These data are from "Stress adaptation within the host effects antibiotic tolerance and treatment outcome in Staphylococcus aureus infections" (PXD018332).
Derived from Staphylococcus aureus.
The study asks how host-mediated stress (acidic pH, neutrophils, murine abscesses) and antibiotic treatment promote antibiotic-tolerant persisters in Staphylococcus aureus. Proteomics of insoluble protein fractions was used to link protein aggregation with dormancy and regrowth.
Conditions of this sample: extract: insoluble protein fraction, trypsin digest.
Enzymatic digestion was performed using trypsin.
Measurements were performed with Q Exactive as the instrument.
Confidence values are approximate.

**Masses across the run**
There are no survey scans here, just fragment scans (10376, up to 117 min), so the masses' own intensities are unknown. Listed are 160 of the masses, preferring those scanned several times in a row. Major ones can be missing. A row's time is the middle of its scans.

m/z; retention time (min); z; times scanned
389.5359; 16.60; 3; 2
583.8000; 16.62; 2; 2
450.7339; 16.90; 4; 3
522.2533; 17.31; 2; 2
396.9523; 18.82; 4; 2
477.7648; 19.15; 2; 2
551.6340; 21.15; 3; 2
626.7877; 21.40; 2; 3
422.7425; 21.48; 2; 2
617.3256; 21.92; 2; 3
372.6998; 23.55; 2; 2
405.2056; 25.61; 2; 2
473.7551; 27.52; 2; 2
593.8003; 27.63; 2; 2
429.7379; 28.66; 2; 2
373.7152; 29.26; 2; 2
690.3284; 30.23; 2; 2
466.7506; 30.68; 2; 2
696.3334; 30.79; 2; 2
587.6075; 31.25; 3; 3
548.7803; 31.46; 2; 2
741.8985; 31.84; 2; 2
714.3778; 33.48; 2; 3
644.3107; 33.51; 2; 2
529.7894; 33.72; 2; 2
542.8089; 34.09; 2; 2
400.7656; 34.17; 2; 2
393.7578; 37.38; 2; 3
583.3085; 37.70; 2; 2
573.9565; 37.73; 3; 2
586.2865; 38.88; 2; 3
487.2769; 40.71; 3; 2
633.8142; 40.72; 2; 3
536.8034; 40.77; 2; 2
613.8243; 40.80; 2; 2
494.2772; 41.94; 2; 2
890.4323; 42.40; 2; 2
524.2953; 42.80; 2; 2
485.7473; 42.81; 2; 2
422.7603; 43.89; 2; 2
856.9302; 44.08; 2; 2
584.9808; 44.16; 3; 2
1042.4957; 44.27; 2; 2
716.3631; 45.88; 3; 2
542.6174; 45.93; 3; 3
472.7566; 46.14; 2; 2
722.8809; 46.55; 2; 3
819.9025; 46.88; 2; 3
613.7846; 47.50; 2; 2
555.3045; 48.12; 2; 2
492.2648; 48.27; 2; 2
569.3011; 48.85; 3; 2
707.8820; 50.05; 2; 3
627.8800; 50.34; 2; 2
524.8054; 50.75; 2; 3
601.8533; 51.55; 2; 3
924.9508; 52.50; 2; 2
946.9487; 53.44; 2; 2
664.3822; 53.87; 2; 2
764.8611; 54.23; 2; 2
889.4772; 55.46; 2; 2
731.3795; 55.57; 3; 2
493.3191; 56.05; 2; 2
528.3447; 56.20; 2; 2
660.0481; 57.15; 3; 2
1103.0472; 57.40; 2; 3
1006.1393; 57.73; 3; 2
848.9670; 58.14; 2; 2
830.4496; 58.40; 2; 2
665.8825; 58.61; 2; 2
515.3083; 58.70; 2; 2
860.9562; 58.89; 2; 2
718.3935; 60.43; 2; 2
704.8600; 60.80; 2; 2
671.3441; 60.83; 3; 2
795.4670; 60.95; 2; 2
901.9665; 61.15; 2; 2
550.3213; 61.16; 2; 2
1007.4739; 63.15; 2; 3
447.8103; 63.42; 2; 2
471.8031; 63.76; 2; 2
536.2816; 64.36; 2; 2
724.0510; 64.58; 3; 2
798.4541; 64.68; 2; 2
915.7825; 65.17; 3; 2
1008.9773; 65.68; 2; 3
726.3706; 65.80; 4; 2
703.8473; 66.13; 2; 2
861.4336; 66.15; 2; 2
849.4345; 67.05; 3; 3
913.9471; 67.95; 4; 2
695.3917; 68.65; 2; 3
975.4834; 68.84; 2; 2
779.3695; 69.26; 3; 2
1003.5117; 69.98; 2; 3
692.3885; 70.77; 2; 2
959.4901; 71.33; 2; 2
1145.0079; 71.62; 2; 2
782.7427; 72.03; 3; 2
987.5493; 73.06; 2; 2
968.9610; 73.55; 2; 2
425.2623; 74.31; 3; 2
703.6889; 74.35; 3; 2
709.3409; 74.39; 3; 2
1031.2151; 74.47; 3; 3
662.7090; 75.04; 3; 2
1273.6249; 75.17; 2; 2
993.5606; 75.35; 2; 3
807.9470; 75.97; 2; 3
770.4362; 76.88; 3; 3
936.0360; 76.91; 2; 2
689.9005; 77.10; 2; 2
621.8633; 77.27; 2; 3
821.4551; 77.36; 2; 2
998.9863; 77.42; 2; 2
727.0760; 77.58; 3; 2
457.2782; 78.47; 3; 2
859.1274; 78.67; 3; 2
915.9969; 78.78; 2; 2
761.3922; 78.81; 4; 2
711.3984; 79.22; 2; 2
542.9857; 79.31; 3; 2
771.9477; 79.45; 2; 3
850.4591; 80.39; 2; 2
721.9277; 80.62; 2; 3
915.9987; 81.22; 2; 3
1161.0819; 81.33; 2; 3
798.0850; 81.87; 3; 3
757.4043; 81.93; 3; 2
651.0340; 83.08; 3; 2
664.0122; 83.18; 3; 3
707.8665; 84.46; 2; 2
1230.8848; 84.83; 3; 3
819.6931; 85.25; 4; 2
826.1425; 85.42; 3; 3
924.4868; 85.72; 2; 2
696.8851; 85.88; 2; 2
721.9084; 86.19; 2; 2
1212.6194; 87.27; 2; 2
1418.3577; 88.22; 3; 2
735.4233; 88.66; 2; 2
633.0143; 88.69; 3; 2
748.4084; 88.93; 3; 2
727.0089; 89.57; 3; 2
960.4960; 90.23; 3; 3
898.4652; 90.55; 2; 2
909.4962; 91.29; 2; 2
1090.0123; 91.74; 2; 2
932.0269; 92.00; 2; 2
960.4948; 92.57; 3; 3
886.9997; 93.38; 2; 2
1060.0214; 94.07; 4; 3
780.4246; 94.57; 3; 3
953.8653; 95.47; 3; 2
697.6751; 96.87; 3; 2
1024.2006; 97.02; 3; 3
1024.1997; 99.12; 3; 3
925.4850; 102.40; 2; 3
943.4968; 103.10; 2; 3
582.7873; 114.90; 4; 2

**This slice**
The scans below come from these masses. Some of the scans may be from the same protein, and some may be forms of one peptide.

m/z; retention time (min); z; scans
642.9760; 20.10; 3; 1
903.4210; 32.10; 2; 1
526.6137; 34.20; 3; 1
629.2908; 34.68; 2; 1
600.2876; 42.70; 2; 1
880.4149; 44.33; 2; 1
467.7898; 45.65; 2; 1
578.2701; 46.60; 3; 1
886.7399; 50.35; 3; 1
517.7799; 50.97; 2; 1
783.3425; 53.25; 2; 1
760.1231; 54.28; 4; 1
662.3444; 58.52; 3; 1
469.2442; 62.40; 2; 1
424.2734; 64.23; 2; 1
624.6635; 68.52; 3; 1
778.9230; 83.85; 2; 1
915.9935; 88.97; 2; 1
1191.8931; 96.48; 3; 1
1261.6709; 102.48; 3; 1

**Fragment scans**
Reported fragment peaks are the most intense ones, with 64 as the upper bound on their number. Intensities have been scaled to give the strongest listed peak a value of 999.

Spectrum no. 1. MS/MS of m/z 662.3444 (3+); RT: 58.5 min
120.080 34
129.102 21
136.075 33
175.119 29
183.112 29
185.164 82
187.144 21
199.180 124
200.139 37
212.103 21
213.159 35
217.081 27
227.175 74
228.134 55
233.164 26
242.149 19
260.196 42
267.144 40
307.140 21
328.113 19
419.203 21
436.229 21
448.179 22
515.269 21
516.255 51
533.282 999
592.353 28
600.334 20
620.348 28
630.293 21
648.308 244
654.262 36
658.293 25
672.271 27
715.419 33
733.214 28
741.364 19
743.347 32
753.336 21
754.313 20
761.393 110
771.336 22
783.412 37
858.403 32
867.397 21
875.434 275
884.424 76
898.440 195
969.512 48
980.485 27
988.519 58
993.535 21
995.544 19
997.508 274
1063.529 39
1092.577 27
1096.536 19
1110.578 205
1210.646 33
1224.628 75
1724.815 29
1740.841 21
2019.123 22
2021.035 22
Identified fragments:
175.119 → y1
436.229 → y3
533.282 → y4
267.144 → y4++
648.308 → y5
761.393 → y6
875.434 → y7
988.519 → y8
227.175 → b2
620.348 → b5
783.412 → b6
898.440 → b7
997.508 → b8
1224.628 → b10
419.203 → y3-NH3
515.269 → y4-H2O
516.255 → y4-NH3
630.293 → y5-H2O
858.403 → y7-NH3
1740.841 → y14-H2O
980.485 → b8-NH3
1092.577 → b9-H2O
199.180 → a2
592.353 → a5
969.512 → a8
185.164 → VL-CO internal
200.139 → LN-CO internal
212.103 → PN internal
213.159 → VL internal
228.134 → LN internal
242.149 → IQ internal
120.080 → imm F
136.075 → imm Y
Ranked matches:
- LIQQHYDVLNIDPNFR: 99%
Source protein: ATP-dependent helicase/nuclease subunit A (addA, Q99VC3)

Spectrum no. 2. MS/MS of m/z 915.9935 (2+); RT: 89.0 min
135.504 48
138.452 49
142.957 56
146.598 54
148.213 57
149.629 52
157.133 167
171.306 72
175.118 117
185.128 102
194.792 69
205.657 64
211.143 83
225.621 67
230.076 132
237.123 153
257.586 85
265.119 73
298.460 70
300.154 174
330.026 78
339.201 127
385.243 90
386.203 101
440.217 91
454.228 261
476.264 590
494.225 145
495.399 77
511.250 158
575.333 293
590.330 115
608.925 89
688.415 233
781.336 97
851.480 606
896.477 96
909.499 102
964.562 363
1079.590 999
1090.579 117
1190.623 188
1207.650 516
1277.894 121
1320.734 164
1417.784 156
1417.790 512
Identified fragments:
175.118 → y1
476.264 → y4
575.333 → y5
688.415 → y6
851.480 → y7
964.562 → y8
1079.590 → y9
1207.650 → y10
1320.734 → y11
1417.790 → y12
185.128 → b2
300.154 → b3
511.250 → b5
1190.623 → y10-NH3
494.225 → b5-NH3
157.133 → a2
211.143 → PL internal
230.076 → DN internal
339.201 → PLQ internal
440.217 → IDNP internal
454.228 → PLQD internal
Ranked matches:
- AIDNPLQDIYLVGLMR: 99%
Source protein: ATP-dependent helicase/nuclease subunit A (addA, Q99VC3)

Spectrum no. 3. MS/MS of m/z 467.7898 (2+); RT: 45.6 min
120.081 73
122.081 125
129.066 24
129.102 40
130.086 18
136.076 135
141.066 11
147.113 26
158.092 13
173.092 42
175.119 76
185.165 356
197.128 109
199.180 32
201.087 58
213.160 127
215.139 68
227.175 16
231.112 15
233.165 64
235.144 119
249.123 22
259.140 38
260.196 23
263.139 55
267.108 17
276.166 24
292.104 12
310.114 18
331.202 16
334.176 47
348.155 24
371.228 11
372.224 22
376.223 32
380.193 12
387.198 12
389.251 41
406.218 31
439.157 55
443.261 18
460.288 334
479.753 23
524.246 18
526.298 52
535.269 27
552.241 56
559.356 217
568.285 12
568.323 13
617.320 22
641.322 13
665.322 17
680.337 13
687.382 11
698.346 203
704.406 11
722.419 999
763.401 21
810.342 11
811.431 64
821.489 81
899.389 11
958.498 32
Identified fragments:
175.119 → y1
276.166 → y2
389.251 → y3
460.288 → y4
559.356 → y5
722.419 → y6
821.489 → y7
213.160 → b2
376.223 → b3
158.092 → y1-NH3
259.140 → y2-NH3
372.224 → y3-NH3
443.261 → y4-NH3
704.406 → y6-H2O
185.165 → a2
197.128 → LT-H2O internal
215.139 → LT internal
235.144 → VY-CO internal
263.139 → VY internal
334.176 → YVA internal
136.076 → imm Y
Ranked matches:
- LVYVALTR: 99%
Source protein: ATP-dependent helicase/nuclease subunit A (addA, Q99VC3)
Likely interfering peptide: EIAEFIGDHEIK [z=3] - y1 147.113, y2 260.196, y4 526.298, y5 641.322, y6 698.346, y7 811.431, y8 958.498

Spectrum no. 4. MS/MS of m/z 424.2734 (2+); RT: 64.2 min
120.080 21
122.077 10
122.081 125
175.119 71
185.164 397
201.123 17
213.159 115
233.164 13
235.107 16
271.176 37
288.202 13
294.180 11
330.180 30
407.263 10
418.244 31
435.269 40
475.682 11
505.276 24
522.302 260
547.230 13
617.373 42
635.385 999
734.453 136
Identified fragments:
175.119 → y1
288.202 → y2
435.269 → y3
522.302 → y4
635.385 → y5
734.453 → y6
213.159 → b2
271.176 → y2-NH3
418.244 → y3-NH3
505.276 → y4-NH3
617.373 → y5-H2O
185.164 → a2
201.123 → LS internal
235.107 → SF internal
120.080 → imm F
Ranked matches:
- LVLSFLR: 99%
Source protein: ATP-dependent helicase/nuclease subunit A (addA, Q99VC3)

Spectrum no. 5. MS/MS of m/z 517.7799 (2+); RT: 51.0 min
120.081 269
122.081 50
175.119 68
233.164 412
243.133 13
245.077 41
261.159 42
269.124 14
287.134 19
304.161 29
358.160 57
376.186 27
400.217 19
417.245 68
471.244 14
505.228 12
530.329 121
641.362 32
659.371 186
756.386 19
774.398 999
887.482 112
Identified fragments:
175.119 → y1
304.161 → y2
417.245 → y3
530.329 → y4
659.371 → y5
774.398 → y6
887.482 → y7
261.159 → b2
376.186 → b3
505.228 → b4
287.134 → y2-NH3
400.217 → y3-NH3
641.362 → y5-H2O
756.386 → y6-H2O
233.164 → a2
243.133 → EL internal
245.077 → DE internal
358.160 → IDE internal
471.244 → IDEL internal
120.081 → imm F
Ranked matches:
- FIDELIER: 99%
Source protein: ATP-dependent helicase/nuclease subunit A (addA, Q99VC3)

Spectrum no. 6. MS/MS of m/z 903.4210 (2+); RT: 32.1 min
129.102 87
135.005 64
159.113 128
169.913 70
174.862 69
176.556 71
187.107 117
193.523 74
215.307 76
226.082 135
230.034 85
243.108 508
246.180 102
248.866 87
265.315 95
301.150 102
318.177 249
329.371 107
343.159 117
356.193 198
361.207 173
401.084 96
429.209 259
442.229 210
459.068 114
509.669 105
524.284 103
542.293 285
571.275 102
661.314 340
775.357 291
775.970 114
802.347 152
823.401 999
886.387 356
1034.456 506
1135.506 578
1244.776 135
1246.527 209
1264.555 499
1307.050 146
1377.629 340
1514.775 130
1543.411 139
Identified fragments:
246.180 → y2
361.207 → y3
661.314 → y6
775.357 → y7
1034.456 → y9
1135.506 → y10
1264.555 → y11
1377.629 → y12
187.107 → b2
301.150 → b3
429.209 → b4
542.293 → b5
129.102 → y1-H2O
1246.527 → y11-H2O
524.284 → b5-H2O
159.113 → a2
243.108 → NQ internal
356.193 → NQL internal
Ranked matches:
- SVNQLETMQNGNEDVK: 99%
Source protein: ATP-dependent helicase/nuclease subunit A (addA, Q99VC3)

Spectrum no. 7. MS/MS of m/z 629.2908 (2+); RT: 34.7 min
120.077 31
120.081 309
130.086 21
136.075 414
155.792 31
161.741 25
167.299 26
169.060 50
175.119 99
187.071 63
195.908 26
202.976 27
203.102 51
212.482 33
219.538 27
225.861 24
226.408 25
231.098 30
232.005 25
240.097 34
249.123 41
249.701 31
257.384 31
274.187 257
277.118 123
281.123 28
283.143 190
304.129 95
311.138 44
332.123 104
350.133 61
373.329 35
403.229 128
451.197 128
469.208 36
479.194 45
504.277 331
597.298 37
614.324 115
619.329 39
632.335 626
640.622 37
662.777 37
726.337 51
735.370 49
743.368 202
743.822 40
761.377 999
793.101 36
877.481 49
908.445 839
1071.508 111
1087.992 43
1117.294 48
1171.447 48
Identified fragments:
175.119 → y1
274.187 → y2
403.229 → y3
504.277 → y4
632.335 → y5
761.377 → y6
908.445 → y7
1071.508 → y8
187.071 → b2
350.133 → b3
614.324 → y5-H2O
743.368 → y6-H2O
169.060 → b2-H2O
332.123 → b3-H2O
479.194 → b4-H2O
203.102 → TE-CO internal
231.098 → TE internal
249.123 → FE-CO internal
277.118 → FE internal
283.143 → YF-CO internal
311.138 → YF internal
120.081 → imm F
136.075 → imm Y
Ranked matches:
- EGYFEQTEVR: 99%
Source protein: ATP-dependent helicase/nuclease subunit A (addA, Q99VC3)

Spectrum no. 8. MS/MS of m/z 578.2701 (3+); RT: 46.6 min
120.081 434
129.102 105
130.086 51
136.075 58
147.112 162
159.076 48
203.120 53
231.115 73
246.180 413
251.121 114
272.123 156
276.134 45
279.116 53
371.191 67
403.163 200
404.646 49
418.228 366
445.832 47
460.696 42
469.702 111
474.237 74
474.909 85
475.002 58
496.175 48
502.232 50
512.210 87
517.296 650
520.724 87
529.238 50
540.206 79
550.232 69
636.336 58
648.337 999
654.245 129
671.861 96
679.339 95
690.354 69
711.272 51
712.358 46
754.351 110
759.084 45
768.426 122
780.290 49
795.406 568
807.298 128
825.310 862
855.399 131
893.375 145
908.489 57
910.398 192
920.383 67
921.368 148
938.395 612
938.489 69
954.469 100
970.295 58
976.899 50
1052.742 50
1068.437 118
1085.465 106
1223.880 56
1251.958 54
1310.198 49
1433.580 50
Identified fragments:
147.112 → y1
246.180 → y2
418.228 → y4
517.296 → y5
648.337 → y6
795.406 → y7
908.489 → y8
159.076 → b2
540.206 → b5
654.245 → b6
711.272 → b7
825.310 → b8
938.395 → b9
469.702 → b9++
1085.465 → b10
129.102 → y1-H2O
130.086 → y1-NH3
807.298 → b8-H2O
404.646 → b8-NH3++
920.383 → b9-H2O
921.368 → b9-NH3
460.696 → b9-H2O++
1068.437 → b10-NH3
512.210 → a5
910.398 → a9
203.120 → MV-CO internal
231.115 → MV internal
251.121 → FM-CO internal
272.123 → VGD internal
279.116 → FM internal
371.191 → VGDV internal
403.163 → MVGD internal
496.175 → DEHN internal
120.081 → imm F
Ranked matches:
- TGDEHNGNLFMVGDVK: 99%
Source protein: ATP-dependent helicase/nuclease subunit A (addA, Q99VC3)

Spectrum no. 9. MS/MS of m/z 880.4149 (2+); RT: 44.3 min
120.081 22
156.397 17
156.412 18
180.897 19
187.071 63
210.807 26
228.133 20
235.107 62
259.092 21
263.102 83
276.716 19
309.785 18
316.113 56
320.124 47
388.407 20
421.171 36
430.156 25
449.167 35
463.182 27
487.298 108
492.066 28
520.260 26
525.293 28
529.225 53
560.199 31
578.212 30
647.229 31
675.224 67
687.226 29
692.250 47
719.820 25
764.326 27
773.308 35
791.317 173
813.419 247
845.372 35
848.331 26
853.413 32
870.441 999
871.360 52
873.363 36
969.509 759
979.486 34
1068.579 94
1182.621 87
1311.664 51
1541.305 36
Identified fragments:
487.298 → y4
813.419 → y7
870.441 → y8
969.509 → y9
1068.579 → y10
1182.621 → y11
1311.664 → y12
263.102 → b2
320.124 → b3
449.167 → b4
578.212 → b5
692.250 → b6
791.317 → b7
853.413 → y8-NH3
560.199 → b5-H2O
675.224 → b6-NH3
773.308 → b7-H2O
873.363 → b8-NH3
235.107 → a2
421.171 → a4
187.071 → GE internal
259.092 → EE internal
316.113 → GEE internal
430.156 → GEEN internal
463.182 → FGEE internal
120.081 → imm F
Ranked matches:
- DFGEENVVGPNDNVVR: 99%
Source protein: ATP-dependent helicase/nuclease subunit A (addA, Q99VC3)

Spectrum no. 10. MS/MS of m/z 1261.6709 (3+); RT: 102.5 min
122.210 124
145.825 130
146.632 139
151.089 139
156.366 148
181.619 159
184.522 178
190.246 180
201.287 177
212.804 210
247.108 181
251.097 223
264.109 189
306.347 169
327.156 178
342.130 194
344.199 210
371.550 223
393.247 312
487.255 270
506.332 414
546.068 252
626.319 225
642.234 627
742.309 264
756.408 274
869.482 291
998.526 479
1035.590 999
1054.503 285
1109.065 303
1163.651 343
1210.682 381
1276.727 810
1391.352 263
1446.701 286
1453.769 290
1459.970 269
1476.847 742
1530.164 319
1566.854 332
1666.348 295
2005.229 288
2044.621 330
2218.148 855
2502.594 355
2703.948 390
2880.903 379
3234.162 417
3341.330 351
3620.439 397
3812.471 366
Identified fragments:
393.247 → y3
506.332 → y4
1035.590 → y9
1163.651 → y10
1276.727 → y11
1476.847 → y13
1109.065 → y20++
487.255 → b4
998.526 → b9
1210.682 → b11
1453.769 → b13
1566.854 → b14
344.199 → PFV internal
642.234 → PQGDED internal
Ranked matches:
- ELPFVVNQALVDQLPQGDEDVSIIQGMIDLIFVK: 90%
Source protein: ATP-dependent helicase/nuclease subunit A (addA, Q99VC3)

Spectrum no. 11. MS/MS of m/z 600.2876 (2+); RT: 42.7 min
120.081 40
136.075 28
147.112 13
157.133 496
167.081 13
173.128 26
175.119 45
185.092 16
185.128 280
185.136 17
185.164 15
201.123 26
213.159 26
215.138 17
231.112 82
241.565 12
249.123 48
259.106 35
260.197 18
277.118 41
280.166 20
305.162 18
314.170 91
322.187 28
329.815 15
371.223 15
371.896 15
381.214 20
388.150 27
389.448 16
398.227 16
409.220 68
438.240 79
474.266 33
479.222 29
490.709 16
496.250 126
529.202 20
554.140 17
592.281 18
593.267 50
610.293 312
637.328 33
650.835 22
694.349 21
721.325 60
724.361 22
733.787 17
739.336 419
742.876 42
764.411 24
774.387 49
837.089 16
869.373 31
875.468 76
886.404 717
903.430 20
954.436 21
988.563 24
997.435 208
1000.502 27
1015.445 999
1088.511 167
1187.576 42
Identified fragments:
175.119 → y1
322.187 → y2
409.220 → y3
496.250 → y4
610.293 → y5
739.336 → y6
886.404 → y7
1015.445 → y8
185.128 → b2
314.170 → b3
305.162 → y2-NH3
479.222 → y4-NH3
592.281 → y5-H2O
593.267 → y5-NH3
721.325 → y6-H2O
869.373 → y7-NH3
997.435 → y8-H2O
157.133 → a2
249.123 → EF-CO internal
259.106 → EF-H2O internal
277.118 → EF internal
120.081 → imm F
Ranked matches:
- AIEFENSSFR: 99%
Source protein: ATP-dependent helicase/nuclease subunit A (addA, Q99VC3)

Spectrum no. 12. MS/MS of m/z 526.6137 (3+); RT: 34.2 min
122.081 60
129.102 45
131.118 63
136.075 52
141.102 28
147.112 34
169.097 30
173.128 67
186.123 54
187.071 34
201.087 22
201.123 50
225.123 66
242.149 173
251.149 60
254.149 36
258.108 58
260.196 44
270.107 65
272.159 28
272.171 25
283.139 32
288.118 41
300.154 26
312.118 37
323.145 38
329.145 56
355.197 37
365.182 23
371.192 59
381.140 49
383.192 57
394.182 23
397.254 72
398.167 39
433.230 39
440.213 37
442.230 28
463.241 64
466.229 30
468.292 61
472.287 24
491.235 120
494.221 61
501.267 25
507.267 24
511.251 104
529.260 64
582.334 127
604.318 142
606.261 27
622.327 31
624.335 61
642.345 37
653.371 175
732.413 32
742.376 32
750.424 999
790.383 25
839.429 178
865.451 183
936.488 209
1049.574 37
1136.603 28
Identified fragments:
147.112 → y1
260.196 → y2
397.254 → y3
468.292 → y4
582.334 → y5
653.371 → y6
750.424 → y7
865.451 → y8
433.230 → y8++
936.488 → y9
1049.574 → y10
1136.603 → y11
604.318 → y12++
242.149 → b2
371.192 → b3
442.230 → b4
529.260 → b5
642.345 → b6
129.102 → y1-H2O
225.123 → b2-NH3
511.251 → b5-H2O
624.335 → b6-H2O
501.267 → a5
141.102 → PA-CO internal
169.097 → PA internal
173.128 → SI-CO internal
187.071 → AD internal
201.087 → EA internal
201.123 → SI internal
251.149 → HL internal
254.149 → ASI-H2O internal
258.108 → QE internal
270.107 → EAS-H2O internal
272.159 → ASI internal
283.139 → PAN internal
288.118 → EAS internal
300.154 → IAD internal
323.145 → NAH internal
329.145 → QEA internal
394.182 → ANAH internal
398.167 → DPAN internal
491.235 → PANAH internal
Ranked matches:
- IQEASIADPANAHLK: 99%
Source protein: ATP-dependent helicase/nuclease subunit A (addA, Q99VC3)

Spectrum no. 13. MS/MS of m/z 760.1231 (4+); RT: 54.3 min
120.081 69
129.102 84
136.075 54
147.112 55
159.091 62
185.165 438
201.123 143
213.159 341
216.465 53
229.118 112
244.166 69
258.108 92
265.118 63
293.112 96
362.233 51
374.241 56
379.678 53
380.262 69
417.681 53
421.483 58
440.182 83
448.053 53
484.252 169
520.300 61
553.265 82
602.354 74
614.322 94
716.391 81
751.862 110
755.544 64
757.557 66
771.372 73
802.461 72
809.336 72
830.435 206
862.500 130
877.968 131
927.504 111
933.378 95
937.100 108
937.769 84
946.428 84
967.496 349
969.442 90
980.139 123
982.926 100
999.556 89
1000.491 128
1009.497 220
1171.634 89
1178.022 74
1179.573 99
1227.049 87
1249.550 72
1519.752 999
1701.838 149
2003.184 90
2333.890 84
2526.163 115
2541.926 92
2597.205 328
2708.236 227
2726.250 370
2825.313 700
Identified fragments:
147.112 → y1
374.241 → y3
602.354 → y5
862.500 → y7
999.556 → y8
1701.838 → y15
2526.163 → y22
2597.205 → y23
2726.250 → y24
2825.313 → y25
980.139 → y26+++
213.159 → b2
129.102 → y1-H2O
1000.491 → y18-NH3++
2708.236 → y24-H2O
185.165 → a2
120.081 → imm F
Ranked matches:
- VLVEADQEHSDLTGSEQEAHFIVEQVK: 90%
Source protein: ATP-dependent helicase/nuclease subunit A (addA, Q99VC3)

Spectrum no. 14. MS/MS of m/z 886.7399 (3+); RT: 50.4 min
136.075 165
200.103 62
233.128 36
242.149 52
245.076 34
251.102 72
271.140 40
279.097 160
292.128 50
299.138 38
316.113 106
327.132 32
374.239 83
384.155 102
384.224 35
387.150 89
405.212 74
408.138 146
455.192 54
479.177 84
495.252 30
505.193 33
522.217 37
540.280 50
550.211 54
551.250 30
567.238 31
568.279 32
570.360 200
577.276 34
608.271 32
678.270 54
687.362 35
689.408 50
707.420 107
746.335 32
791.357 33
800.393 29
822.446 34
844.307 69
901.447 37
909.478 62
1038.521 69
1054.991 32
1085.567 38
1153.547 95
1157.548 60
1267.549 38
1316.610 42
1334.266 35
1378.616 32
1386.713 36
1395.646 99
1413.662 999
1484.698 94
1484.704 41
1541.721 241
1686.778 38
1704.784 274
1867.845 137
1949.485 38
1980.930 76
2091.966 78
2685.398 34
Identified fragments:
374.239 → y3
570.360 → y5
707.420 → y6
822.446 → y7
909.478 → y8
1038.521 → y9
1153.547 → y10
577.276 → y10++
1316.610 → y11
1413.662 → y12
1484.704 → y13
1541.721 → y14
1704.784 → y15
1867.845 → y16
1980.930 → y17
1054.991 → y18++
279.097 → b2
408.138 → b3
479.177 → b4
550.211 → b5
678.270 → b6
791.357 → b7
1395.646 → y12-H2O
1686.778 → y15-H2O
2091.966 → y18-NH3
251.102 → a2
522.217 → a5
200.103 → AQ internal
242.149 → QL internal
245.076 → DE internal
271.140 → AAQ internal
292.128 → YGA internal
299.138 → YY-CO internal
316.113 → DEA internal
327.132 → YY internal
384.155 → YYG internal
384.224 → AAQL internal
387.150 → DEAA internal
405.212 → QLY internal
455.192 → YYGA internal
505.193 → PYDE internal
568.279 → QLYY internal
136.075 → imm Y
Ranked matches:
- YDEAAQLYYGAPYDESDHPVNLK: 99%
Source protein: ATP-dependent helicase/nuclease subunit A (addA, Q99VC3)

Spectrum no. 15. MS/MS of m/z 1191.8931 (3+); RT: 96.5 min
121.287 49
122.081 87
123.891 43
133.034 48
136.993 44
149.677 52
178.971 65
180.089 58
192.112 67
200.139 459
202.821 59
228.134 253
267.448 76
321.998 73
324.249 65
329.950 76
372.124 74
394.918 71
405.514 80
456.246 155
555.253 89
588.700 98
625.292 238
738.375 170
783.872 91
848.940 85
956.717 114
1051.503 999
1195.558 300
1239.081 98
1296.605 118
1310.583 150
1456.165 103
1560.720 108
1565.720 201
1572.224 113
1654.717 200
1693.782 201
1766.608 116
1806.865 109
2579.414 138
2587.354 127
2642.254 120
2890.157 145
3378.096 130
Identified fragments:
625.292 → y5
738.375 → y6
1051.503 → y9
1195.558 → y11
1310.583 → y12
1654.717 → y15
228.134 → b2
456.246 → b4
1565.720 → b13
1693.782 → b14
1806.865 → b15
200.139 → a2
Ranked matches:
- NILDFSDYEHFALQILTNEDGSPSEIAESYR: 90%
Source protein: ATP-dependent helicase/nuclease subunit A (addA, Q99VC3)

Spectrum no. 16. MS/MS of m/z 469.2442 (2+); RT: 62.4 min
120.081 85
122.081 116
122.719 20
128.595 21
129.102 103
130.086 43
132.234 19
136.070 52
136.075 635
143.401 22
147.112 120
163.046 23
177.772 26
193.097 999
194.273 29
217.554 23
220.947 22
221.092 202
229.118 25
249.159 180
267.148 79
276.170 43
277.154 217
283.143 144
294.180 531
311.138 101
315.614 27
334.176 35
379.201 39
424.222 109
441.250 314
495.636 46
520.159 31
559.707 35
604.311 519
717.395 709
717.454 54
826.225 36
Identified fragments:
147.112 → y1
294.180 → y2
441.250 → y3
604.311 → y4
717.395 → y5
221.092 → b2
334.176 → b3
129.102 → y1-H2O
130.086 → y1-NH3
276.170 → y2-H2O
277.154 → y2-NH3
424.222 → y3-NH3
193.097 → a2
283.143 → YF-CO internal
311.138 → YF internal
120.081 → imm F
136.075 → imm Y
Ranked matches:
- GYLYFFK: 99%
Source protein: ATP-dependent helicase/nuclease subunit A (addA, Q99VC3)

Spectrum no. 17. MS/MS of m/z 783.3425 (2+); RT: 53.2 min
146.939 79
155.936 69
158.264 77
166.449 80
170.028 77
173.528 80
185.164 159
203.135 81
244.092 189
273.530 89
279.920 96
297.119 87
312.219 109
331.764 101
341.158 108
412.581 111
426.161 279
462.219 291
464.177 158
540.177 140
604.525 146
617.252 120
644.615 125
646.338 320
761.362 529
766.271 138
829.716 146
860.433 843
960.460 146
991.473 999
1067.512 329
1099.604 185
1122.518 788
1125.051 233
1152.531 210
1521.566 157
Identified fragments:
462.219 → y4
646.338 → y6
761.362 → y7
860.433 → y8
991.473 → y9
1122.518 → y10
297.119 → b3-H2O
426.161 → b4-H2O
244.092 → NE internal
Ranked matches:
- EANEMMVDALEDAK: 90%
Source protein: ATP-dependent helicase/nuclease subunit A (addA, Q99VC3)

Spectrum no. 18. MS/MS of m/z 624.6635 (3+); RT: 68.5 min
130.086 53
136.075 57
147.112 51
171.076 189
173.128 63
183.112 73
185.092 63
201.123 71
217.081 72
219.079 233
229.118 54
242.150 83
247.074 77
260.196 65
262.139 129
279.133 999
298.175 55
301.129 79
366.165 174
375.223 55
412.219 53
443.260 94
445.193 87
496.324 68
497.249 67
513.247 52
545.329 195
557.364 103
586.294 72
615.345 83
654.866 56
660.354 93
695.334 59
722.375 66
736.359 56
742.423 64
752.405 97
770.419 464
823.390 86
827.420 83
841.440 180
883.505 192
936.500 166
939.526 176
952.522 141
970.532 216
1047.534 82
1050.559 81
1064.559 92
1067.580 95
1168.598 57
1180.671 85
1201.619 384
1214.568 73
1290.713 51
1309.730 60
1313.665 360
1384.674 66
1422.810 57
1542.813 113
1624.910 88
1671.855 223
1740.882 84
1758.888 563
Identified fragments:
147.112 → y1
262.139 → y2
375.223 → y3
545.329 → y5
660.354 → y6
936.500 → y8
1064.559 → y9
1201.619 → y10
722.375 → y12++
1542.813 → y13
1671.855 → y14
1758.888 → y15
201.123 → b2
1384.674 → b12
130.086 → y1-NH3
1047.534 → y9-NH3
827.420 → y14-H2O++
1740.882 → y15-H2O
183.112 → b2-H2O
173.128 → a2
445.193 → SEVE internal
136.075 → imm Y
Ranked matches:
- ISEVELHQYIDGLIDK: 99%
Source protein: ATP-dependent helicase/nuclease subunit A (addA, Q99VC3)

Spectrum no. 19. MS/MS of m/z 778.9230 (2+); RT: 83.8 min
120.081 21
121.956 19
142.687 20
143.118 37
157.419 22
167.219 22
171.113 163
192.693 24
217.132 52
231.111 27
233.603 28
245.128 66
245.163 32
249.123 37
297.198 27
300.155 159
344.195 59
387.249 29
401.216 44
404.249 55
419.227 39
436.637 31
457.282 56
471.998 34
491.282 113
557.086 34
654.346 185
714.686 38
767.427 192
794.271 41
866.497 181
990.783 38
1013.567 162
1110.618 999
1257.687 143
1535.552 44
Identified fragments:
404.249 → y4
491.282 → y5
654.346 → y6
767.427 → y7
866.497 → y8
1013.567 → y9
1110.618 → y10
1257.687 → y11
171.113 → b2
300.155 → b3
143.118 → a2
217.132 → FP-CO internal
245.128 → FP internal
344.195 → PFV internal
457.282 → PFVI internal
120.081 → imm F
Ranked matches:
- GLEFPFVIYSGLSK: 99%
Source protein: ATP-dependent helicase/nuclease subunit A (addA, Q99VC3)

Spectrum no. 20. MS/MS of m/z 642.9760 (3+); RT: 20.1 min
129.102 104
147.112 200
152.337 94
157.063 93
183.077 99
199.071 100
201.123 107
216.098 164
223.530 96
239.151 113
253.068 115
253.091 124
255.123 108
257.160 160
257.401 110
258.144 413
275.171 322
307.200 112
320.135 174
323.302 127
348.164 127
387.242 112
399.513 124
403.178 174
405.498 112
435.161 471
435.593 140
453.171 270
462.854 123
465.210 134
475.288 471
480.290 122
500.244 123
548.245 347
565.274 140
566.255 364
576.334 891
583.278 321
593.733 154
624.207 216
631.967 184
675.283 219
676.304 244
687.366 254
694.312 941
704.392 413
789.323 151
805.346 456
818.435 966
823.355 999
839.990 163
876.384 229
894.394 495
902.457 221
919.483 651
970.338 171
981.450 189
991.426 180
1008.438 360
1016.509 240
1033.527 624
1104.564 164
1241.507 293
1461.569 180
Identified fragments:
147.112 → y1
275.171 → y2
475.288 → y4
576.334 → y5
704.392 → y6
818.435 → y7
919.483 → y8
1033.527 → y9
1104.564 → y10
453.171 → b4
566.255 → b5
694.312 → b6
823.355 → b7
894.394 → b8
1008.438 → b9
129.102 → y1-H2O
257.160 → y2-H2O
258.144 → y2-NH3
687.366 → y6-NH3
902.457 → y8-NH3
1016.509 → y9-NH3
183.077 → b2-H2O
320.135 → b3-H2O
435.161 → b4-H2O
548.245 → b5-H2O
805.346 → b7-H2O
403.178 → b7-H2O++
876.384 → b8-H2O
201.123 → SI internal
216.098 → NT internal
253.091 → HD internal
Ranked matches:
- EAHDLQEANTNQTSIQK: 99%
Source protein: Sodium-dependent dicarboxylate transporter SdcS (sdcS, Q99SX1)

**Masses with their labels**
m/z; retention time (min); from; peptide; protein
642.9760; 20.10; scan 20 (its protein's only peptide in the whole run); EAHDLQEANTNQTSIQK; sdcS (rests on one peptide)
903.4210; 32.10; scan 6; SVNQLETMQNGNEDVK; addA
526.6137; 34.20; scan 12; IQEASIADPANAHLK; addA
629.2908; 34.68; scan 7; EGYFEQTEVR; addA
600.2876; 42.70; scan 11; AIEFENSSFR; addA
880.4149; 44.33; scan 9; DFGEENVVGPNDNVVR; addA
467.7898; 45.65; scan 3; LVYVALTR; addA
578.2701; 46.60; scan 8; TGDEHNGNLFMVGDVK; addA
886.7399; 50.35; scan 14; YDEAAQLYYGAPYDESDHPVNLK; addA
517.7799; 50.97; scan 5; FIDELIER; addA
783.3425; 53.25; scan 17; EANEMMVDALEDAK; addA
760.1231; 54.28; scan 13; VLVEADQEHSDLTGSEQEAHFIVEQVK; addA
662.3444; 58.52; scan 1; LIQQHYDVLNIDPNFR; addA
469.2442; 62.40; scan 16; GYLYFFK; addA
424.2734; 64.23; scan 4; LVLSFLR; addA
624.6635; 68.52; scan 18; ISEVELHQYIDGLIDK; addA
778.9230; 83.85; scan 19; GLEFPFVIYSGLSK; addA
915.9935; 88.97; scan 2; AIDNPLQDIYLVGLMR; addA
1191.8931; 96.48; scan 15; NILDFSDYEHFALQILTNEDGSPSEIAESYR; addA
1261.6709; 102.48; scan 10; ELPFVVNQALVDQLPQGDEDVSIIQGMIDLIFVK; addA

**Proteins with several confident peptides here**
- Scans 1, 2, 3, 4, 5, 6, 7, 8, 9, 10, 11, 12, 13, 14, 15, 16, 17, 18 and 19: 19 peptides of ATP-dependent helicase/nuclease subunit A (addA, Q99VC3). These scans cover residues 80-94, 115-130, 291-304, 362-392, 419-434, 499-548, 602-634, 735-744, 752-759, 762-777, 786-799, 854-861, 962-977, 1066-1081, 1118-1151 and 1205-1211 of its 1217 residues.